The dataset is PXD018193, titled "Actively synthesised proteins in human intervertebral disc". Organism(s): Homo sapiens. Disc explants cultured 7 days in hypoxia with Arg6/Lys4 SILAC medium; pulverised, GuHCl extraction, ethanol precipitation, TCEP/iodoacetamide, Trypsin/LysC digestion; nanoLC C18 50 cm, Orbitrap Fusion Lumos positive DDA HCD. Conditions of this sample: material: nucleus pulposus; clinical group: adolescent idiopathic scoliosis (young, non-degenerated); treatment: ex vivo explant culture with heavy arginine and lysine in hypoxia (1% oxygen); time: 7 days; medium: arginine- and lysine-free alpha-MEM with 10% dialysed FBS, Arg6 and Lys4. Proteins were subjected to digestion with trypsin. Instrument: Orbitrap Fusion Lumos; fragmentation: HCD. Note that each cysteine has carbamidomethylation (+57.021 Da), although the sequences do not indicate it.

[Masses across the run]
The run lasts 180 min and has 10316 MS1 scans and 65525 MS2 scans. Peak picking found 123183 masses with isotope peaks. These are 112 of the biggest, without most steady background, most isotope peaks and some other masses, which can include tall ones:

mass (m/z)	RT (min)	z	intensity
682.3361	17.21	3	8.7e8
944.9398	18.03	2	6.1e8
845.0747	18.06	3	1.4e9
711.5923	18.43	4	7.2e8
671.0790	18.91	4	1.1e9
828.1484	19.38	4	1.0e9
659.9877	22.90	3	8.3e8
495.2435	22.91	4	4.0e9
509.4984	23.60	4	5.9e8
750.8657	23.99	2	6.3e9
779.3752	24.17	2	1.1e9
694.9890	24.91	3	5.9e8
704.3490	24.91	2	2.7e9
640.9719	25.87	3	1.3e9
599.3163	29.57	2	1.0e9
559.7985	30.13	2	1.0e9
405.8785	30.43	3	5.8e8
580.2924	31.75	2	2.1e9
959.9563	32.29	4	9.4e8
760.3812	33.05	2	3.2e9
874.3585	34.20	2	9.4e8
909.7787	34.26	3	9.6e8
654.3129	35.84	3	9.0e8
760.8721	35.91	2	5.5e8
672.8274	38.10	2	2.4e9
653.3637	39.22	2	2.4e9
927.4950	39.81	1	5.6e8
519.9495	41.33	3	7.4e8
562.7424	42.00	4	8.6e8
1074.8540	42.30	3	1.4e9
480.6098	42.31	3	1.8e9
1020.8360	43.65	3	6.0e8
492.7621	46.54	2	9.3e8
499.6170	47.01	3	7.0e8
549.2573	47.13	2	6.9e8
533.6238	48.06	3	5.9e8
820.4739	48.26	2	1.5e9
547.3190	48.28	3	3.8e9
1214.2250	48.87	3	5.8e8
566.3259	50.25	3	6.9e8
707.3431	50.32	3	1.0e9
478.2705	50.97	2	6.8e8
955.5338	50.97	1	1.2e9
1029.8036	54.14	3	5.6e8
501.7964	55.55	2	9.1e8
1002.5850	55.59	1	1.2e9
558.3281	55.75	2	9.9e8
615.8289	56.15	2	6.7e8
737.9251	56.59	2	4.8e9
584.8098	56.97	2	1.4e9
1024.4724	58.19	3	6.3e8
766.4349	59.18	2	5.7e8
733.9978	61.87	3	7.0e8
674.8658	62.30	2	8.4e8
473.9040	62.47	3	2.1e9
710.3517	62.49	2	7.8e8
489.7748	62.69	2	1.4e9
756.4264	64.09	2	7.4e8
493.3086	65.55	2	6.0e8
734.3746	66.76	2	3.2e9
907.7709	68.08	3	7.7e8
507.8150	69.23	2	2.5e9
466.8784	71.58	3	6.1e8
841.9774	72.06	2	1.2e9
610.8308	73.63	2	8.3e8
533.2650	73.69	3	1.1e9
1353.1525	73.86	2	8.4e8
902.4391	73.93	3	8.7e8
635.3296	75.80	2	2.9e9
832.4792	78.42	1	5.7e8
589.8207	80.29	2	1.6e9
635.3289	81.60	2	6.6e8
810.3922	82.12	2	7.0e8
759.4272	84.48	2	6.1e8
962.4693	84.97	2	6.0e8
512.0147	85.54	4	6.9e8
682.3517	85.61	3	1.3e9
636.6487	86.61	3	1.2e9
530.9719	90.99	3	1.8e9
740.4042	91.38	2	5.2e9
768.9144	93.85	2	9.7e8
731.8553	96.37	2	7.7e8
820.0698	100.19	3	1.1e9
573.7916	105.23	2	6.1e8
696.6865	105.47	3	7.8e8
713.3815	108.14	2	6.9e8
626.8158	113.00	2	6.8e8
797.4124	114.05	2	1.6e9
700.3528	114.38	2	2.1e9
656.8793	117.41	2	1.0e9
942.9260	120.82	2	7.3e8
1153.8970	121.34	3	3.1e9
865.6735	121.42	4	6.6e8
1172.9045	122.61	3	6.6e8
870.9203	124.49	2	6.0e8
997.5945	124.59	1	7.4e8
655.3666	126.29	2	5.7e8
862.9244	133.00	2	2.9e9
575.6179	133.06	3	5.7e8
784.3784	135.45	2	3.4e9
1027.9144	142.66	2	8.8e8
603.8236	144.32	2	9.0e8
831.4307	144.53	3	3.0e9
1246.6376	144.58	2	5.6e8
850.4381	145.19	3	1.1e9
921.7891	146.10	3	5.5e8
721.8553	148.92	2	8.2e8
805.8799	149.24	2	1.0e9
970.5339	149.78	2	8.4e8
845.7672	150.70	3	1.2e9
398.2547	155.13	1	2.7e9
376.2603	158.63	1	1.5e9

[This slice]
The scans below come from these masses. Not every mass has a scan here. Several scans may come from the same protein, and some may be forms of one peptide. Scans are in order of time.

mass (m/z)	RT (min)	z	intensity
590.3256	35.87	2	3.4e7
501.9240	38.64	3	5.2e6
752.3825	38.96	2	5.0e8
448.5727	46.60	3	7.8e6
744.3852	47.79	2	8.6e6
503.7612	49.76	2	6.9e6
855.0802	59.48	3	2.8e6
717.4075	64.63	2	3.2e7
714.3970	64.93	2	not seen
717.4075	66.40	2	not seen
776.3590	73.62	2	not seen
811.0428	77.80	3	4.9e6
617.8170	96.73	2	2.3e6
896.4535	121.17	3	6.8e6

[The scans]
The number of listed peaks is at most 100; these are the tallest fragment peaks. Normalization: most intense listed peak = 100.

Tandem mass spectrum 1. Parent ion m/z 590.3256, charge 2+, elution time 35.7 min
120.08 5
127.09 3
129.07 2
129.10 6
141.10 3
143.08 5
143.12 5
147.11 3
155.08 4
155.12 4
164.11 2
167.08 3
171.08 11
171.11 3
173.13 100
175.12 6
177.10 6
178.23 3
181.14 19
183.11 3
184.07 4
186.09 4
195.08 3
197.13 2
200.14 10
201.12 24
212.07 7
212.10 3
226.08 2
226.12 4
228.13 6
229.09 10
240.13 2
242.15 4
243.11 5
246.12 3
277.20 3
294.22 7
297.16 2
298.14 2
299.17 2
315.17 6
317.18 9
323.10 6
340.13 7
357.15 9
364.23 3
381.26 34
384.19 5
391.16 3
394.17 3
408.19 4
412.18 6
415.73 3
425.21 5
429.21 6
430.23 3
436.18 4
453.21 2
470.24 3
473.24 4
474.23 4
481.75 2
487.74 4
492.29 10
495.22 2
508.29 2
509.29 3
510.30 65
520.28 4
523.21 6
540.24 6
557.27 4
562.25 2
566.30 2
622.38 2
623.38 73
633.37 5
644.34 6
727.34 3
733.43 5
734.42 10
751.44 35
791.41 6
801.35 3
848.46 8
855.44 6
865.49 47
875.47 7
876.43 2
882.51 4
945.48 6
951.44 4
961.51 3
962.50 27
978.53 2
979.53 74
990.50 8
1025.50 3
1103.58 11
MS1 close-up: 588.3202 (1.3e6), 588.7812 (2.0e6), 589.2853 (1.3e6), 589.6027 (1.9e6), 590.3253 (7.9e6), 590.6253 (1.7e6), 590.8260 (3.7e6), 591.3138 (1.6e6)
ID: SLNNQIESIR[+6.0201]
ID confidence: 99%
Alternatives: none found
Source protein: Collagen alpha-1(II) chain (COL2A1, P02458)
Labelled peaks:
  164.11 y1-NH3
  173.13 a2
  181.14 y1
  183.11 b2-H2O
  200.14 LN-CO internal
  201.12 b2
  228.13 LN internal
  229.09 NN internal
  242.15 QI internal
  243.11 NQ internal
  277.20 y2-NH3
  294.22 y2
  297.16 b3-H2O
  298.14 b3-NH3
  315.17 b3
  357.15 NNQ internal
  364.23 y3-NH3
  381.26 y3
  412.18 b4-NH3
  429.21 b4
  470.24 LNNQ internal
  481.75 y8-NH3²⁺
  492.29 y4-H2O
  510.30 y4
  540.24 b5-NH3
  557.27 b5
  623.38 y5
  733.43 y6-H2O
  734.42 y6-NH3
  751.44 y6
  848.46 y7-NH3
  865.49 y7
  961.51 y8-H2O
  962.50 y8-NH3
  979.53 y8

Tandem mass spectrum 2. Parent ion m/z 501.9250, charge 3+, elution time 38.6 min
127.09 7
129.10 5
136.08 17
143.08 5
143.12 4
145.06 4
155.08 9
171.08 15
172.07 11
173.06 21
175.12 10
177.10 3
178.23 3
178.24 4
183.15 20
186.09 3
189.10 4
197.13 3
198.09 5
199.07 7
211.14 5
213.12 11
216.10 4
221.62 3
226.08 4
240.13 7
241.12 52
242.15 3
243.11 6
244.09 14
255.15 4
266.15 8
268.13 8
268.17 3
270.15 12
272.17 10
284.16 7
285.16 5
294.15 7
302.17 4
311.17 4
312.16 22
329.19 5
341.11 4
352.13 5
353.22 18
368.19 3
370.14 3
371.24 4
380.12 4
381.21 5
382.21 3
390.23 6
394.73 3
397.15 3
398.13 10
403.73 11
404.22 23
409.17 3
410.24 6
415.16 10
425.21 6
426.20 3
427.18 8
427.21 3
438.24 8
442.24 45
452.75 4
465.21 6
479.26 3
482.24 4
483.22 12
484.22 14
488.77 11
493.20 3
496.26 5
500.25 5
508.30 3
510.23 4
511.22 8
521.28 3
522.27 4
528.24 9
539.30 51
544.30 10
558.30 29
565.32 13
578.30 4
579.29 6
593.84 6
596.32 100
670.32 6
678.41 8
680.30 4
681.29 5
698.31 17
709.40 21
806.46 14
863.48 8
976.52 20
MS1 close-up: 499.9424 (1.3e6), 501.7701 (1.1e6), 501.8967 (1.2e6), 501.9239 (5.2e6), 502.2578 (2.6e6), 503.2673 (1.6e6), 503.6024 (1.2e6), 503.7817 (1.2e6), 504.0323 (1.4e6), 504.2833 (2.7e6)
ID: DGANGIP[+15.9949]GPIGPP[+15.9949]GPR
ID confidence: 90%
Alternatives: none found
Source protein: Collagen alpha-1(II) chain (COL2A1, P02458)
Labelled peaks:
  127.09 GP-CO internal
  143.08 P[+15.9949]G-CO internal
  145.06 a2
  155.08 GP internal
  171.08 P[+15.9949]G internal
  172.07 NG internal
  173.06 b2
  175.12 y1
  183.15 PI-CO internal
  186.09 AN internal
  211.14 PI internal
  216.10 a3
  221.62 y4²⁺
  226.08 b3-H2O
  243.11 GAN internal
  244.09 b3
  255.15 y2-NH3
  268.13 P[+15.9949]GP internal
  268.17 GPI internal
  270.15 y5²⁺
  272.17 y2
  284.16 GIP[+15.9949] internal
  285.16 NGI internal
  329.19 y3
  341.11 b4-NH3
  381.21 IP[+15.9949]GP internal
  397.15 b5-H2O
  398.13 b5-NH3
  403.73 y8²⁺
  415.16 b5
  425.21 y4-NH3
  438.24 P[+15.9949]GPIG internal
  442.24 y4
  488.77 y10²⁺
  500.25 a6
  510.23 b6-H2O
  511.22 b6-NH3
  522.27 y5-NH3
  528.24 b6
  539.30 y5
  579.29 y6-NH3
  596.32 y6
  670.32 a8
  680.30 b8-H2O
  681.29 b8-NH3
  698.31 b8
  709.40 y7
  806.46 y8
  863.48 y9
  976.52 y10

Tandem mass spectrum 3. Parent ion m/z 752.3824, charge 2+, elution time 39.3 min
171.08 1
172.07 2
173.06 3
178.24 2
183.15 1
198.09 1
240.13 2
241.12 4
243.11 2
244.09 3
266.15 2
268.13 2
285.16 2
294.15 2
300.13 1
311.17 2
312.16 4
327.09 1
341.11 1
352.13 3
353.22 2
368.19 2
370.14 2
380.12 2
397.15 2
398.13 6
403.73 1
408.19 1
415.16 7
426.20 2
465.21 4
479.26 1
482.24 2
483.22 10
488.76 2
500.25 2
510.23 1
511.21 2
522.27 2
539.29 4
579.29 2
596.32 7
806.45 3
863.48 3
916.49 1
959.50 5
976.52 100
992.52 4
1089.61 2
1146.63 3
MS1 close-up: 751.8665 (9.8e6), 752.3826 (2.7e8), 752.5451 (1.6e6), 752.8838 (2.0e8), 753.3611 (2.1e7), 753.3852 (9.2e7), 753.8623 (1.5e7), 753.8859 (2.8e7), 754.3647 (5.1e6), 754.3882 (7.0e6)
Same neutral mass as scan 2, at another charge. Recurring here: that scan's b5, y5, y6, y8, y8²⁺, y9, y10 and y10²⁺.
ID: DGANGIP[+15.9949]GPIGPP[+15.9949]GPR
ID confidence: 65%
Alternatives: something unlisted (prob. 35%)
Source protein: Collagen alpha-1(II) chain (COL2A1, P02458), if the peptide is right
Labelled peaks:
  171.08 P[+15.9949]G internal
  172.07 NG internal
  173.06 b2
  243.11 GAN internal
  244.09 b3
  268.13 P[+15.9949]GP internal
  285.16 NGI internal
  300.13 GANG internal
  341.11 b4-NH3
  397.15 b5-H2O
  398.13 b5-NH3
  403.73 y8²⁺
  415.16 b5
  488.76 y10²⁺
  510.23 b6-H2O
  511.21 b6-NH3
  522.27 y5-NH3
  539.29 y5
  579.29 y6-NH3
  596.32 y6
  806.45 y8
  863.48 y9
  959.50 y10-NH3
  976.52 y10
  1089.61 y11
  1146.63 y12

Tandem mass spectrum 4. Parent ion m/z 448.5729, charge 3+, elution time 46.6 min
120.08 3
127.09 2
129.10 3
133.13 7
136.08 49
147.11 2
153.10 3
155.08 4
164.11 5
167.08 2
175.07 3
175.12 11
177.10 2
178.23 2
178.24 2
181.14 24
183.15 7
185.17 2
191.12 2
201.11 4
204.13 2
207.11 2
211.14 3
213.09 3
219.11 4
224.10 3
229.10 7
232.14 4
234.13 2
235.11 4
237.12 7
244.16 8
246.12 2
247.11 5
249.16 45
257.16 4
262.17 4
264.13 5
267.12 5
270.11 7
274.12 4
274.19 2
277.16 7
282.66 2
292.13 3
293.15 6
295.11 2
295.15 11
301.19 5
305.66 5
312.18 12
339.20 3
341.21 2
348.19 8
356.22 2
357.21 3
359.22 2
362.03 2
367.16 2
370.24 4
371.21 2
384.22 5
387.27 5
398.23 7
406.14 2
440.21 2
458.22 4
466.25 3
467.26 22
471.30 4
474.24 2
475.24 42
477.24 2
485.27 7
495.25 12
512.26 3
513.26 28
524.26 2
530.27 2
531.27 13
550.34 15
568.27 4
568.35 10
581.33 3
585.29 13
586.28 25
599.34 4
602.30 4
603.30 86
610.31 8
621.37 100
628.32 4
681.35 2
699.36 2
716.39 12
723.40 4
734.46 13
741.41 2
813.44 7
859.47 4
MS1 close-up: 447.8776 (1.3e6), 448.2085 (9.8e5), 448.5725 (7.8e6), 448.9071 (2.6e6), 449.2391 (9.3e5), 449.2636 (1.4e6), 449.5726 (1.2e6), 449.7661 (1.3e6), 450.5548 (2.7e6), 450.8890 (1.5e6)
ID: EK[+4.0251]GPDPLQYMR[+6.0201]
ID confidence: 99%
Alternatives: none found
Source protein: Collagen alpha-1(II) chain (COL2A1, P02458)
Labelled peaks:
  127.09 GP-CO internal
  136.08 immonium Y
  155.08 GP internal
  164.11 y1-NH3
  181.14 y1
  183.15 PL-CO internal
  211.14 PL internal
  213.09 PD internal
  244.16 b2-H2O
  262.17 b2
  264.13 QY-CO internal
  267.12 YM-CO internal
  270.11 GPD internal
  292.13 QY internal
  295.11 YM internal
  295.15 y2-NH3
  301.19 b3-H2O
  305.66 b6-H2O²⁺
  312.18 y2
  367.16 GPDP internal
  371.21 b7²⁺
  398.23 b4-H2O
  458.22 y3-NH3
  475.24 y3
  513.26 y8²⁺
  531.27 b5
  585.29 y4-H2O
  586.28 y4-NH3
  603.30 y4
  610.31 b6-H2O
  628.32 b6
  699.36 y5-NH3
  716.39 y5
  723.40 b7-H2O
  741.41 b7
  813.44 y6

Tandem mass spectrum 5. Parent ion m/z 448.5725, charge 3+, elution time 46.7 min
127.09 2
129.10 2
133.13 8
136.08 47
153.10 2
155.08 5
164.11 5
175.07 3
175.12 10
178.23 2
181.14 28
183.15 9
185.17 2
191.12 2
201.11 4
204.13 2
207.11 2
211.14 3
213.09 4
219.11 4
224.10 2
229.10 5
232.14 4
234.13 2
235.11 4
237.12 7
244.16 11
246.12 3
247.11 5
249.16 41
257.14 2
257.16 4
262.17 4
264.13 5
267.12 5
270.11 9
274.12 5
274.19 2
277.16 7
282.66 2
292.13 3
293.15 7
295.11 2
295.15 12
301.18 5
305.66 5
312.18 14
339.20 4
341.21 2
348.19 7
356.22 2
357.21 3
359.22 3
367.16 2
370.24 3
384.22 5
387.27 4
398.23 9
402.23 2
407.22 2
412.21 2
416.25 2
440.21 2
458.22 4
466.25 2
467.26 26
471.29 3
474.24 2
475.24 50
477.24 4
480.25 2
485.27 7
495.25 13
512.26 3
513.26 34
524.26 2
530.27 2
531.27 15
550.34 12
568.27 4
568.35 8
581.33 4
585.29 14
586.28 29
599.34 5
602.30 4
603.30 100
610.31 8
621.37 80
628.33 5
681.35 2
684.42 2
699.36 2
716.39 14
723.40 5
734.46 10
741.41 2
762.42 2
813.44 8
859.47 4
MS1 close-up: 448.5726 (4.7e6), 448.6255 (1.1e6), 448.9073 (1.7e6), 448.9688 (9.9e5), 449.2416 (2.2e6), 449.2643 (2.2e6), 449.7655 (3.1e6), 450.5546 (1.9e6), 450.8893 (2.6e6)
The same precursor as scan 4 and at about the same time. The peaks in common include scan 4's b7, y1, y2, y3, y4, y5, y6 and y8²⁺.
ID: EK[+4.0251]GPDPLQYMR[+6.0201]
ID confidence: 99%
Alternatives: none found
Source protein: Collagen alpha-1(II) chain (COL2A1, P02458)
Labelled peaks:
  127.09 GP-CO internal
  136.08 immonium Y
  155.08 GP internal
  164.11 y1-NH3
  181.14 y1
  183.15 PL-CO internal
  211.14 PL internal
  213.09 PD internal
  244.16 b2-H2O
  257.14 b5-H2O²⁺
  262.17 b2
  264.13 QY-CO internal
  267.12 YM-CO internal
  270.11 GPD internal
  292.13 QY internal
  295.11 YM internal
  295.15 y2-NH3
  301.18 b3-H2O
  305.66 b6-H2O²⁺
  312.18 y2
  339.20 PLQ internal
  367.16 GPDP internal
  398.23 b4-H2O
  402.23 K[+4.0251]GPD internal
  407.22 y6²⁺
  416.25 b4
  458.22 y3-NH3
  475.24 y3
  513.26 y8²⁺
  531.27 b5
  585.29 y4-H2O
  586.28 y4-NH3
  603.30 y4
  610.31 b6-H2O
  628.33 b6
  699.36 y5-NH3
  716.39 y5
  723.40 b7-H2O
  741.41 b7
  813.44 y6

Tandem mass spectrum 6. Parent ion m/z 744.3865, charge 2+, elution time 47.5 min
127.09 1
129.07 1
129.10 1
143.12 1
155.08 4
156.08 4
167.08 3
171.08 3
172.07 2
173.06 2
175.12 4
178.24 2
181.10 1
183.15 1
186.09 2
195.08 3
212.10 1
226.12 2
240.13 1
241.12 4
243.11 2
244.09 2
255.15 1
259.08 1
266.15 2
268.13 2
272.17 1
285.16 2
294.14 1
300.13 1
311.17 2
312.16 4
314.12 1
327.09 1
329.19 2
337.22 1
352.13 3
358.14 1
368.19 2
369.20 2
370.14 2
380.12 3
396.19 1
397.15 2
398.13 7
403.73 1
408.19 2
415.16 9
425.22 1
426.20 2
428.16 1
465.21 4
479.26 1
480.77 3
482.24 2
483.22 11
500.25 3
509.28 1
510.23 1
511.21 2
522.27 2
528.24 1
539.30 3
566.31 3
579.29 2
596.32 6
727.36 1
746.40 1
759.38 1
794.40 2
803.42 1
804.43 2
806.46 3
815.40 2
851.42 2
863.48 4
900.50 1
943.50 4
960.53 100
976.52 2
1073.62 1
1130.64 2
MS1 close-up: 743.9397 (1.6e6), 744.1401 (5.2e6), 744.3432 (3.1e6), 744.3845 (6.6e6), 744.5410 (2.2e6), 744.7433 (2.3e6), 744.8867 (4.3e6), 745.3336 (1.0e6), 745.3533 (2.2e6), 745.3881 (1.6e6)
Compared with scan 2, the neutral mass is about 15.99 Da lighter. Recurring here: scan 2's y1, y2, y3, y5, y6, y8, y8²⁺ and y9. Shifted by that mass, divided by the ion's charge: that scan's y10 to 960.53, y10²⁺ to 480.77.
ID: DGANGIPGPIGPP[+15.9949]GPR
ID confidence: 75%
Alternatives: something unlisted (prob. 25%)
Source protein: Collagen alpha-1(II) chain (COL2A1, P02458), if the peptide is right
Labelled peaks:
  127.09 PG-CO internal
  129.07 GA internal
  155.08 PG internal
  171.08 P[+15.9949]G internal
  172.07 NG internal
  173.06 b2
  175.12 y1
  186.09 AN internal
  243.11 GAN internal
  244.09 b3
  255.15 y2-NH3
  268.13 GPP[+15.9949] internal
  272.17 y2
  285.16 NGI internal
  300.13 GANG internal
  329.19 y3
  358.14 b4
  397.15 b5-H2O
  398.13 b5-NH3
  403.73 y8²⁺
  415.16 b5
  425.22 y4-NH3
  480.77 y10²⁺
  500.25 a6
  510.23 b6-H2O
  511.21 b6-NH3
  522.27 y5-NH3
  528.24 b6
  539.30 y5
  579.29 y6-NH3
  596.32 y6
  806.46 y8
  863.48 y9
  943.50 y10-NH3
  960.53 y10
  1073.62 y11
  1130.64 y12

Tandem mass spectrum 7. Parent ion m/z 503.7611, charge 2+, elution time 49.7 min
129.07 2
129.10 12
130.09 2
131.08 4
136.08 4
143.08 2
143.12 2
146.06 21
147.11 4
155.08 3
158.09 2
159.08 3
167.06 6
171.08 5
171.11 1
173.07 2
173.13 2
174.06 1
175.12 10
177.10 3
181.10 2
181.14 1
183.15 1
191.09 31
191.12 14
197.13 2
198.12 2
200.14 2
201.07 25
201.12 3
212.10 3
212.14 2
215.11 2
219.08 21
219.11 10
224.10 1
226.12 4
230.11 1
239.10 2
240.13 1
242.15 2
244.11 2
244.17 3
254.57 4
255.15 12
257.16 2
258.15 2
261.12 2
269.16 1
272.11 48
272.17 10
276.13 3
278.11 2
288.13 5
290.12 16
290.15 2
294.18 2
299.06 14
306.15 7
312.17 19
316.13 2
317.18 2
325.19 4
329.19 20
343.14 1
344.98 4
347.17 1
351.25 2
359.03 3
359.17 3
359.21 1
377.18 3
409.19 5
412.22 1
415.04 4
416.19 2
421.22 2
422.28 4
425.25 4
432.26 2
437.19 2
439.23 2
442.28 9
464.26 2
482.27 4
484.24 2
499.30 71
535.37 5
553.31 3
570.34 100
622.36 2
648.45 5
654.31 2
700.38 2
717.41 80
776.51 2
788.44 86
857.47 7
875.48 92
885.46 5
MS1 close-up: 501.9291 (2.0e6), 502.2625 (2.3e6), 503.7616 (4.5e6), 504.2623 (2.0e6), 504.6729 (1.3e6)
ID: MSAFAGLGPR
ID confidence: 99%
Alternatives: none found
Source protein: Collagen alpha-1(II) chain (COL2A1, P02458)
Labelled peaks:
  129.07 AG internal
  131.08 SA-CO internal
  143.12 GL-CO internal
  155.08 GP internal
  158.09 y1-NH3
  159.08 SA internal
  171.11 GL internal
  175.12 y1
  191.09 a2
  191.12 AF-CO internal
  201.07 b2-H2O
  219.08 b2
  219.11 AF internal
  242.15 AGL internal
  255.15 y2-NH3
  272.11 b3-H2O
  272.17 y2
  276.13 FAG internal
  288.13 SAF-H2O internal
  290.12 b3
  290.15 AFA internal
  306.15 SAF internal
  312.17 y3-NH3
  325.19 GLGP internal
  329.19 y3
  347.17 AFAG internal
  359.21 y7²⁺
  377.18 SAFA internal
  409.19 a4
  425.25 y4-NH3
  437.19 b4
  442.28 y4
  482.27 y5-NH3
  499.30 y5
  553.31 y6-NH3
  570.34 y6
  700.38 y7-NH3
  717.41 y7
  788.44 y8
  857.47 y9-H2O
  875.48 y9

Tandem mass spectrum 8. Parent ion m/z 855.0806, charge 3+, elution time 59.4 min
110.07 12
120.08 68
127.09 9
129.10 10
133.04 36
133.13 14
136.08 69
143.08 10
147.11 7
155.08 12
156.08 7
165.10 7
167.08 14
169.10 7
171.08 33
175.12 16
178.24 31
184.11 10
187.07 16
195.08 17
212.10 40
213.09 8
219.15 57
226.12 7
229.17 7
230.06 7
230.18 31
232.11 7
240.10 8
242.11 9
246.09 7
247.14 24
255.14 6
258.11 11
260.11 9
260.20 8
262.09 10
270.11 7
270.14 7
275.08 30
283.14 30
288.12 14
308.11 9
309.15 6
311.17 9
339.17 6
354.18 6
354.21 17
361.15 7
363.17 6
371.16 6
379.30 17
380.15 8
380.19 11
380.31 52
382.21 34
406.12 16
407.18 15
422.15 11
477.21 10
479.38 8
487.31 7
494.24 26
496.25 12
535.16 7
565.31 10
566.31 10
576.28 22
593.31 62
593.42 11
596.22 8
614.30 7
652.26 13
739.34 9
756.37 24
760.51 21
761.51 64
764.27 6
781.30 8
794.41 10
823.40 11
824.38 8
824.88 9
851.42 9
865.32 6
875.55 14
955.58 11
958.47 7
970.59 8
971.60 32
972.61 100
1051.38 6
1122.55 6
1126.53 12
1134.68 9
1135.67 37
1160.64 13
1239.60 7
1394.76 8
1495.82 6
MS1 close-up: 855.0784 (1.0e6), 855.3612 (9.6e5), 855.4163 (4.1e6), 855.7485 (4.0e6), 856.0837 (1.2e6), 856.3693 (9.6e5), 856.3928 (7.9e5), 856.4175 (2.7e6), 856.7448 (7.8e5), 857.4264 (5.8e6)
ID: VFCNMETGETCVYPNPANVPK[+4.0251]K[+4.0251]
ID confidence: 99%
Alternatives: none found
Source protein: Collagen alpha-1(II) chain (COL2A1, P02458)
Labelled peaks:
  120.08 immonium F
  133.04 immonium C(cam)
  133.13 y1-H2O
  136.08 immonium Y
  219.15 a2
  247.14 b2
  270.11 ETG-H2O internal
  283.14 NPA internal
  288.12 ETG internal
  309.15 PNP internal
  311.17 NVP internal
  361.15 TCV internal
  380.19 PNPA internal
  380.31 y3
  382.21 PANV internal
  406.12 CNM internal
  407.18 b3
  422.15 FCN internal
  479.38 y4
  494.24 PNPAN internal
  535.16 CNME internal
  593.31 PNPANV internal
  593.42 y5
  652.26 b5
  761.51 y7
  764.27 b6-NH3
  781.30 b6
  865.32 b7-NH3
  875.55 y8
  955.58 y9-NH3
  972.61 y9
  1051.38 b9-NH3
  1135.67 y10
  1394.76 y12
  1495.82 y13

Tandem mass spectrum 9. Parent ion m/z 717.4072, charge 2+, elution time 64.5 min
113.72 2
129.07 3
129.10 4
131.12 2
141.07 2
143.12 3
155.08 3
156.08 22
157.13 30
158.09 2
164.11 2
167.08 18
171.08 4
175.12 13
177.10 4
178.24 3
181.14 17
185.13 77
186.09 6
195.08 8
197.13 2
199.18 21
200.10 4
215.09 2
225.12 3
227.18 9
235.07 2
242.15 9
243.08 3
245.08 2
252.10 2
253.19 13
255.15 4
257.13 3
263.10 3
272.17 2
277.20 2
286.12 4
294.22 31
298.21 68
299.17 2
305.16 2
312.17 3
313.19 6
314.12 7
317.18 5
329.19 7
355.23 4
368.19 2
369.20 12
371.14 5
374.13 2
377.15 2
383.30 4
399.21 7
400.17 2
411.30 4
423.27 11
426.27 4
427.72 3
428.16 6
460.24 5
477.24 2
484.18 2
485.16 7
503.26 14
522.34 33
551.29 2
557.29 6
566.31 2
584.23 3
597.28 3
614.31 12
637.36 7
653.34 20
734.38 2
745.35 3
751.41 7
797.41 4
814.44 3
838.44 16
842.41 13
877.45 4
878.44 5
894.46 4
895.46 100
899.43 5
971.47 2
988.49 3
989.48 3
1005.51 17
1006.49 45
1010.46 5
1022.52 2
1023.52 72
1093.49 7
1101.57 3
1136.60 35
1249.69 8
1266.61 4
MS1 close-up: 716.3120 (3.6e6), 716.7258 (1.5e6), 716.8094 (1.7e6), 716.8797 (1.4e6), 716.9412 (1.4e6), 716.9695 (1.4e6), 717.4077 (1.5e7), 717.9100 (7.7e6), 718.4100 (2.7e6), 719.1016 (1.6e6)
ID: ALLIQGSNDVEIR[+6.0201]
ID confidence: 99%
Alternatives: none found
Source protein: Collagen alpha-1(II) chain (COL2A1, P02458)
Labelled peaks:
  157.13 a2
  158.09 QG-CO internal
  164.11 y1-NH3
  181.14 y1
  185.13 b2
  186.09 QG internal
  199.18 LL-CO internal
  227.18 LL internal
  242.15 IQ internal
  277.20 y2-NH3
  294.22 y2
  298.21 b3
  299.17 IQG internal
  355.23 LIQ internal
  374.13 GSND internal
  383.30 a4
  411.30 b4
  423.27 y3
  503.26 y9-H2O²⁺
  522.34 y4
  637.36 y5
  734.38 y6-NH3
  751.41 y6
  838.44 y7
  877.45 y8-H2O
  878.44 y8-NH3
  895.46 y8
  1005.51 y9-H2O
  1006.49 y9-NH3
  1023.52 y9
  1136.60 y10
  1249.69 y11

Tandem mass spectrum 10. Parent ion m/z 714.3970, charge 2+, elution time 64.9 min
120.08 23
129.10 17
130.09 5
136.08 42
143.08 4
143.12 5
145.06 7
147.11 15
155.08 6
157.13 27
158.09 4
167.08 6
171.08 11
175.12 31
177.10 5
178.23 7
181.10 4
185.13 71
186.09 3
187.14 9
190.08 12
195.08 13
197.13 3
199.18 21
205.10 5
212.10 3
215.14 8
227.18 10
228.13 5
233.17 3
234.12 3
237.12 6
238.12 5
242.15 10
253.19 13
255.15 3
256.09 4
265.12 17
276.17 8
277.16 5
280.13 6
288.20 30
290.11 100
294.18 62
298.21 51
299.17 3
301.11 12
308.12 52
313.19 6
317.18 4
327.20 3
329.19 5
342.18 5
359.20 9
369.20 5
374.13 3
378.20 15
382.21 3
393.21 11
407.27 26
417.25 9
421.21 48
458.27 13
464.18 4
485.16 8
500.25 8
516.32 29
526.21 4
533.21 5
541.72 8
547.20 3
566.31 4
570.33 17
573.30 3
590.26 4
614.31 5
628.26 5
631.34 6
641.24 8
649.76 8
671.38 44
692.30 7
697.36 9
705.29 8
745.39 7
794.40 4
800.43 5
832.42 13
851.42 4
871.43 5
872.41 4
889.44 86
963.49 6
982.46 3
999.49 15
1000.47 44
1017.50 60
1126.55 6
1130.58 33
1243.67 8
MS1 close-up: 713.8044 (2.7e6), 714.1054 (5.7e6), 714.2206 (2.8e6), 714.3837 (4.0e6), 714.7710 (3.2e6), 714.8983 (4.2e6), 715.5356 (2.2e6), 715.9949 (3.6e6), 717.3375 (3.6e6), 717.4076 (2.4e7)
Against scan 9, the neutral mass is about 6.02 Da lighter. Recurring here: that scan's b2 and b3. Moved by the same mass: scan 9's y1 to 175.12, y2 to 288.20, y3 to 417.25, y4 to 516.32, y5 to 631.34.
ID: ALLIQGSNDVEIR
ID confidence: 99%
Alternatives: none found
Source protein: Collagen alpha-1(II) chain (COL2A1, P02458)
Labelled peaks:
  157.13 a2
  158.09 y1-NH3
  175.12 y1
  185.13 b2
  288.20 y2
  298.21 b3
  299.17 IQG internal
  374.13 GSND internal
  417.25 y3
  500.25 y9-H2O²⁺
  516.32 y4
  631.34 y5
  745.39 y6
  832.42 y7
  871.43 y8-H2O
  872.41 y8-NH3
  889.44 y8
  999.49 y9-H2O
  1000.47 y9-NH3
  1017.50 y9
  1130.58 y10
  1243.67 y11

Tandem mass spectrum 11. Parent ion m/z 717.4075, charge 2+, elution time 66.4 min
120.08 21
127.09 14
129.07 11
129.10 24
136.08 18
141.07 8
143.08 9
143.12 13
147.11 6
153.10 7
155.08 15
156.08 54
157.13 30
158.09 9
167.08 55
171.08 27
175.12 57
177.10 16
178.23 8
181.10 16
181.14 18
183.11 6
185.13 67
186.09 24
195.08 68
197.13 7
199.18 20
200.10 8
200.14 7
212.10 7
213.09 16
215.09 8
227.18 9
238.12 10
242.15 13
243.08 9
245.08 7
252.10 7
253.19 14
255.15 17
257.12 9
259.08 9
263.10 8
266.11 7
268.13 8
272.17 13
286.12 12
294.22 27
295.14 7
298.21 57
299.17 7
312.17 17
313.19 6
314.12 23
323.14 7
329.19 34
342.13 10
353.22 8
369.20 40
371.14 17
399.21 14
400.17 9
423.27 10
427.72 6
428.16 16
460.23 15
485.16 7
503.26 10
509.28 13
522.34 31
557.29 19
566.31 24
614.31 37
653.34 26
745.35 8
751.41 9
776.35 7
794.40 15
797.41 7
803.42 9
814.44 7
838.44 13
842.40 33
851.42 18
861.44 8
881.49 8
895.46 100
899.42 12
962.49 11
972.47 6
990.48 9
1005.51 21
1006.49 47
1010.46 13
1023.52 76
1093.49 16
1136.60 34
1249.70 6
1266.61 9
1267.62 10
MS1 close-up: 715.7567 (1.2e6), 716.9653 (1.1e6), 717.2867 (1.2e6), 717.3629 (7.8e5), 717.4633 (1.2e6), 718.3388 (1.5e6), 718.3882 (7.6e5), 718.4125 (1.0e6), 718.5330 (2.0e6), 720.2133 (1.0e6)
Same precursor as scan 9, but 2 min later. Recurring here: that scan's y2, y3, y4, y6, y7, y8, y9 and y10.
ID: ALLIQGSNDVEIR[+6.0201]
ID confidence: 99%
Alternatives: none found
Source protein: Collagen alpha-1(II) chain (COL2A1, P02458)
Labelled peaks:
  157.13 a2
  181.14 y1
  185.13 b2
  294.22 y2
  298.21 b3
  299.17 IQG internal
  423.27 y3
  503.26 y9-H2O²⁺
  522.34 y4
  751.41 y6
  838.44 y7
  895.46 y8
  1005.51 y9-H2O
  1006.49 y9-NH3
  1023.52 y9
  1136.60 y10

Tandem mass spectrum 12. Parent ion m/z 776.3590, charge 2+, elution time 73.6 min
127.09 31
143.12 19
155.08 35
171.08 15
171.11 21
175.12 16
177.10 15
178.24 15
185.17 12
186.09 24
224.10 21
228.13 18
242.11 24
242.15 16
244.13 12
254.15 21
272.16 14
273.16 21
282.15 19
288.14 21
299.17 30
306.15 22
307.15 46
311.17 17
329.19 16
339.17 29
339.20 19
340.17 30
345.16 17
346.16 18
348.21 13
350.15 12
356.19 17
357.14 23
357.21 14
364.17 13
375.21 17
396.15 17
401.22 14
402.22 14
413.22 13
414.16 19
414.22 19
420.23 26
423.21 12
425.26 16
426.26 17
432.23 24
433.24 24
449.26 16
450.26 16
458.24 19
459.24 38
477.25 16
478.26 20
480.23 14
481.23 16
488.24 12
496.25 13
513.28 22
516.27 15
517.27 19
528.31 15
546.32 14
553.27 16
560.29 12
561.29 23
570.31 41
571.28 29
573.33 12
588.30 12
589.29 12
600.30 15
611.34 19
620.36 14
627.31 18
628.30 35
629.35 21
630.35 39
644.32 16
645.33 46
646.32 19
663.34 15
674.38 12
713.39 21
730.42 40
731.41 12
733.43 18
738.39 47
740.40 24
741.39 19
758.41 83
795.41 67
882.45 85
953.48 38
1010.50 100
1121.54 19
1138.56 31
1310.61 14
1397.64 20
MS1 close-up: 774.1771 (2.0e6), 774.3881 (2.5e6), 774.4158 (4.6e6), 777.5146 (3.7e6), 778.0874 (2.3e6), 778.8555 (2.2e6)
ID: GPSGDQGASGPAGPSGPR
ID confidence: 99%
Alternatives: none found
Source protein: Collagen alpha-1(II) chain (COL2A1, P02458)
Labelled peaks:
  127.09 a2
  155.08 b2
  175.12 y1
  224.10 b3-H2O
  242.11 b3
  329.19 y3
  339.17 PSGP internal
  357.14 PSGD internal
  396.15 b5-H2O
  414.16 b5
  496.25 y5-NH3
  513.28 y5
  553.27 y6-NH3
  570.31 y6
  738.39 y8
  795.41 y9
  882.45 y10
  953.48 y11
  1010.50 y12
  1121.54 y13-NH3
  1138.56 y13
  1310.61 y15
  1397.64 y16

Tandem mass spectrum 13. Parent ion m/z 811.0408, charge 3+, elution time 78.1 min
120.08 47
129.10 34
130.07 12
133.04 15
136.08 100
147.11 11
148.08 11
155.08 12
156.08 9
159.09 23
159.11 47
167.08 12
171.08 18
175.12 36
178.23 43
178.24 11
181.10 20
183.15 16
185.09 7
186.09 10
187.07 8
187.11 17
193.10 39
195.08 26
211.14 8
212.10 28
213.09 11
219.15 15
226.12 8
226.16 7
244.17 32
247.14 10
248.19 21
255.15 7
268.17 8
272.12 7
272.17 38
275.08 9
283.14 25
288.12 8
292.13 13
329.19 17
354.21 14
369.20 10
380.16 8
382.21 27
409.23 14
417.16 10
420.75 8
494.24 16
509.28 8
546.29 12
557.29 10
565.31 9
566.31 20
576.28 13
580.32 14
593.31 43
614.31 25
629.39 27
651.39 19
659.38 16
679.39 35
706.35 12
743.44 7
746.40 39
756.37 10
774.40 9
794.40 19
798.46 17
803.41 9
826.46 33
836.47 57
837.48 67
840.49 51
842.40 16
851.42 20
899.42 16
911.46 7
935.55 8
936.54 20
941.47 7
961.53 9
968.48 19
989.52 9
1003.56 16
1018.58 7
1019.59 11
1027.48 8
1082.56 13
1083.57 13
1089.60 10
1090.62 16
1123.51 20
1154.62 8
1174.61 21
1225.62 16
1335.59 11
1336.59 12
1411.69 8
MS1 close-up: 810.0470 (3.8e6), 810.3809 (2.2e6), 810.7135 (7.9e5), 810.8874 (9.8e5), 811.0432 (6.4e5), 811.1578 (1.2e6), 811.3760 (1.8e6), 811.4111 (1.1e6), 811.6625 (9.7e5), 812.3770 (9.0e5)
Compared with scan 8, the neutral mass is about 132.12 Da lighter. Shared peaks include that scan's b2. Moved by the same mass: that scan's y3 to 248.19 (y2 here), y7 to 629.39 (y6 here), y8 to 743.44 (y7 here), y9 to 840.49 (y8 here), y10 to 1003.56 (y9 here).
ID: VFCNMETGETCVYPNPANVPK[+4.0251]
ID confidence: 75%
Alternatives: something unlisted (prob. 25%)
Source protein: Collagen alpha-1(II) chain (COL2A1, P02458), if the peptide is right
Labelled peaks:
  120.08 immonium F
  133.04 immonium C(cam)
  136.08 immonium Y
  219.15 a2
  247.14 b2
  248.19 y2
  420.75 y8²⁺
  629.39 y6
  743.44 y7
  840.49 y8
  1003.56 y9

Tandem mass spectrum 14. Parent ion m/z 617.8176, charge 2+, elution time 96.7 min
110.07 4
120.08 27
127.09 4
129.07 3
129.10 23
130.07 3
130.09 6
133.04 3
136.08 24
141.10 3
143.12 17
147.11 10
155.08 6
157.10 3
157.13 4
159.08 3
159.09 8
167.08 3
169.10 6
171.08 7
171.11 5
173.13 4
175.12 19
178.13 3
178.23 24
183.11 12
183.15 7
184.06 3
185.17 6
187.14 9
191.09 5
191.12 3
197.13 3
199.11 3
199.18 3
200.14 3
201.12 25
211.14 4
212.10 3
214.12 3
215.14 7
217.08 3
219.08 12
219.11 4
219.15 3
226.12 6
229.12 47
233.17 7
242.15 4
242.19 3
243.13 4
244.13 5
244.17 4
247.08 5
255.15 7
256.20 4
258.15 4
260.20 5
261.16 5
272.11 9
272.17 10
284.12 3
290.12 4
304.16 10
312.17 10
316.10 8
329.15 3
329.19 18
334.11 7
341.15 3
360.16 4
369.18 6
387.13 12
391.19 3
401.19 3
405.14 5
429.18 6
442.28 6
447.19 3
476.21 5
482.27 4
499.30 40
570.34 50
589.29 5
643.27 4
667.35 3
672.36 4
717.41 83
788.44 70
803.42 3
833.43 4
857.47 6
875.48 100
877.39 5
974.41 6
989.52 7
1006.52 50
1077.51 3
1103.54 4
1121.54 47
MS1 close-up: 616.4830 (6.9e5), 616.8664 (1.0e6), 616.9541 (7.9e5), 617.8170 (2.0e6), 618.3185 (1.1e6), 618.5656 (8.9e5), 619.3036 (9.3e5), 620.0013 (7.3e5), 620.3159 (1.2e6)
Relative to scan 7, the neutral mass is about 228.11 Da heavier. Shared peaks include scan 7's y2, y3, y4, y5, y6, y7, y8 and y9. Moved by the same mass: that scan's b2 to 447.19 (b4 here).
ID: IDMSAFAGLGPR
ID confidence: 99%
Alternatives: none found
Source protein: Collagen alpha-1(II) chain (COL2A1, P02458)
Labelled peaks:
  120.08 immonium F
  127.09 GP-CO internal
  129.07 AG internal
  143.12 GL-CO internal
  155.08 GP internal
  159.08 SA internal
  171.11 GL internal
  175.12 y1
  191.09 MS-CO internal
  191.12 AF-CO internal
  201.12 a2
  219.08 MS internal
  219.11 AF internal
  229.12 b2
  242.15 AGL internal
  247.08 DM internal
  255.15 y2-NH3
  272.11 MSA-H2O internal
  272.17 y2
  290.12 MSA internal
  312.17 y3-NH3
  316.10 DMS-H2O internal
  329.19 y3
  334.11 DMS internal
  360.16 b3
  405.14 DMSA internal
  429.18 b4-H2O
  442.28 y4
  447.19 b4
  482.27 y5-NH3
  499.30 y5
  570.34 y6
  717.41 y7
  788.44 y8
  857.47 y9-H2O
  875.48 y9
  1006.52 y10
  1103.54 y11-H2O
  1121.54 y11

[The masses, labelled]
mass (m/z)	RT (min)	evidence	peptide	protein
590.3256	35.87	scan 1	SLNNQIESIR[+6.0201]	COL2A1
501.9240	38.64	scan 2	DGANGIP[+15.9949]GPIGPP[+15.9949]GPR	COL2A1
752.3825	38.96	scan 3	DGANGIP[+15.9949]GPIGPP[+15.9949]GPR (uncertain)	COL2A1, if the peptide is right
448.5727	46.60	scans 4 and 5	EK[+4.0251]GPDPLQYMR[+6.0201]	COL2A1
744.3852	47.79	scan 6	DGANGIPGPIGPP[+15.9949]GPR (uncertain)	COL2A1, if the peptide is right
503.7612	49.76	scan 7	MSAFAGLGPR	COL2A1
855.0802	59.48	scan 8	VFCNMETGETCVYPNPANVPK[+4.0251]K[+4.0251]	COL2A1
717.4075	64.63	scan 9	ALLIQGSNDVEIR[+6.0201]	COL2A1
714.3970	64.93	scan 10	ALLIQGSNDVEIR	COL2A1
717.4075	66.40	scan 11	ALLIQGSNDVEIR[+6.0201]	COL2A1
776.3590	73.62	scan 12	GPSGDQGASGPAGPSGPR	COL2A1
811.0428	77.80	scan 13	VFCNMETGETCVYPNPANVPK[+4.0251] (uncertain)	COL2A1, if the peptide is right
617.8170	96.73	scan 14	IDMSAFAGLGPR	COL2A1
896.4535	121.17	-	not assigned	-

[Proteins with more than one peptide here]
- Scans 1, 2, 4, 5, 7, 8, 9, 10, 11, 12 and 14: 8 peptides of Collagen alpha-1(II) chain (COL2A1, P02458). These scans cover residues 1146-1163, 1175-1190, 1218-1240, 1261-1270, 1313-1334 and 1410-1422 of its 1487 residues. Scans 3, 6 and 13 may belong here too.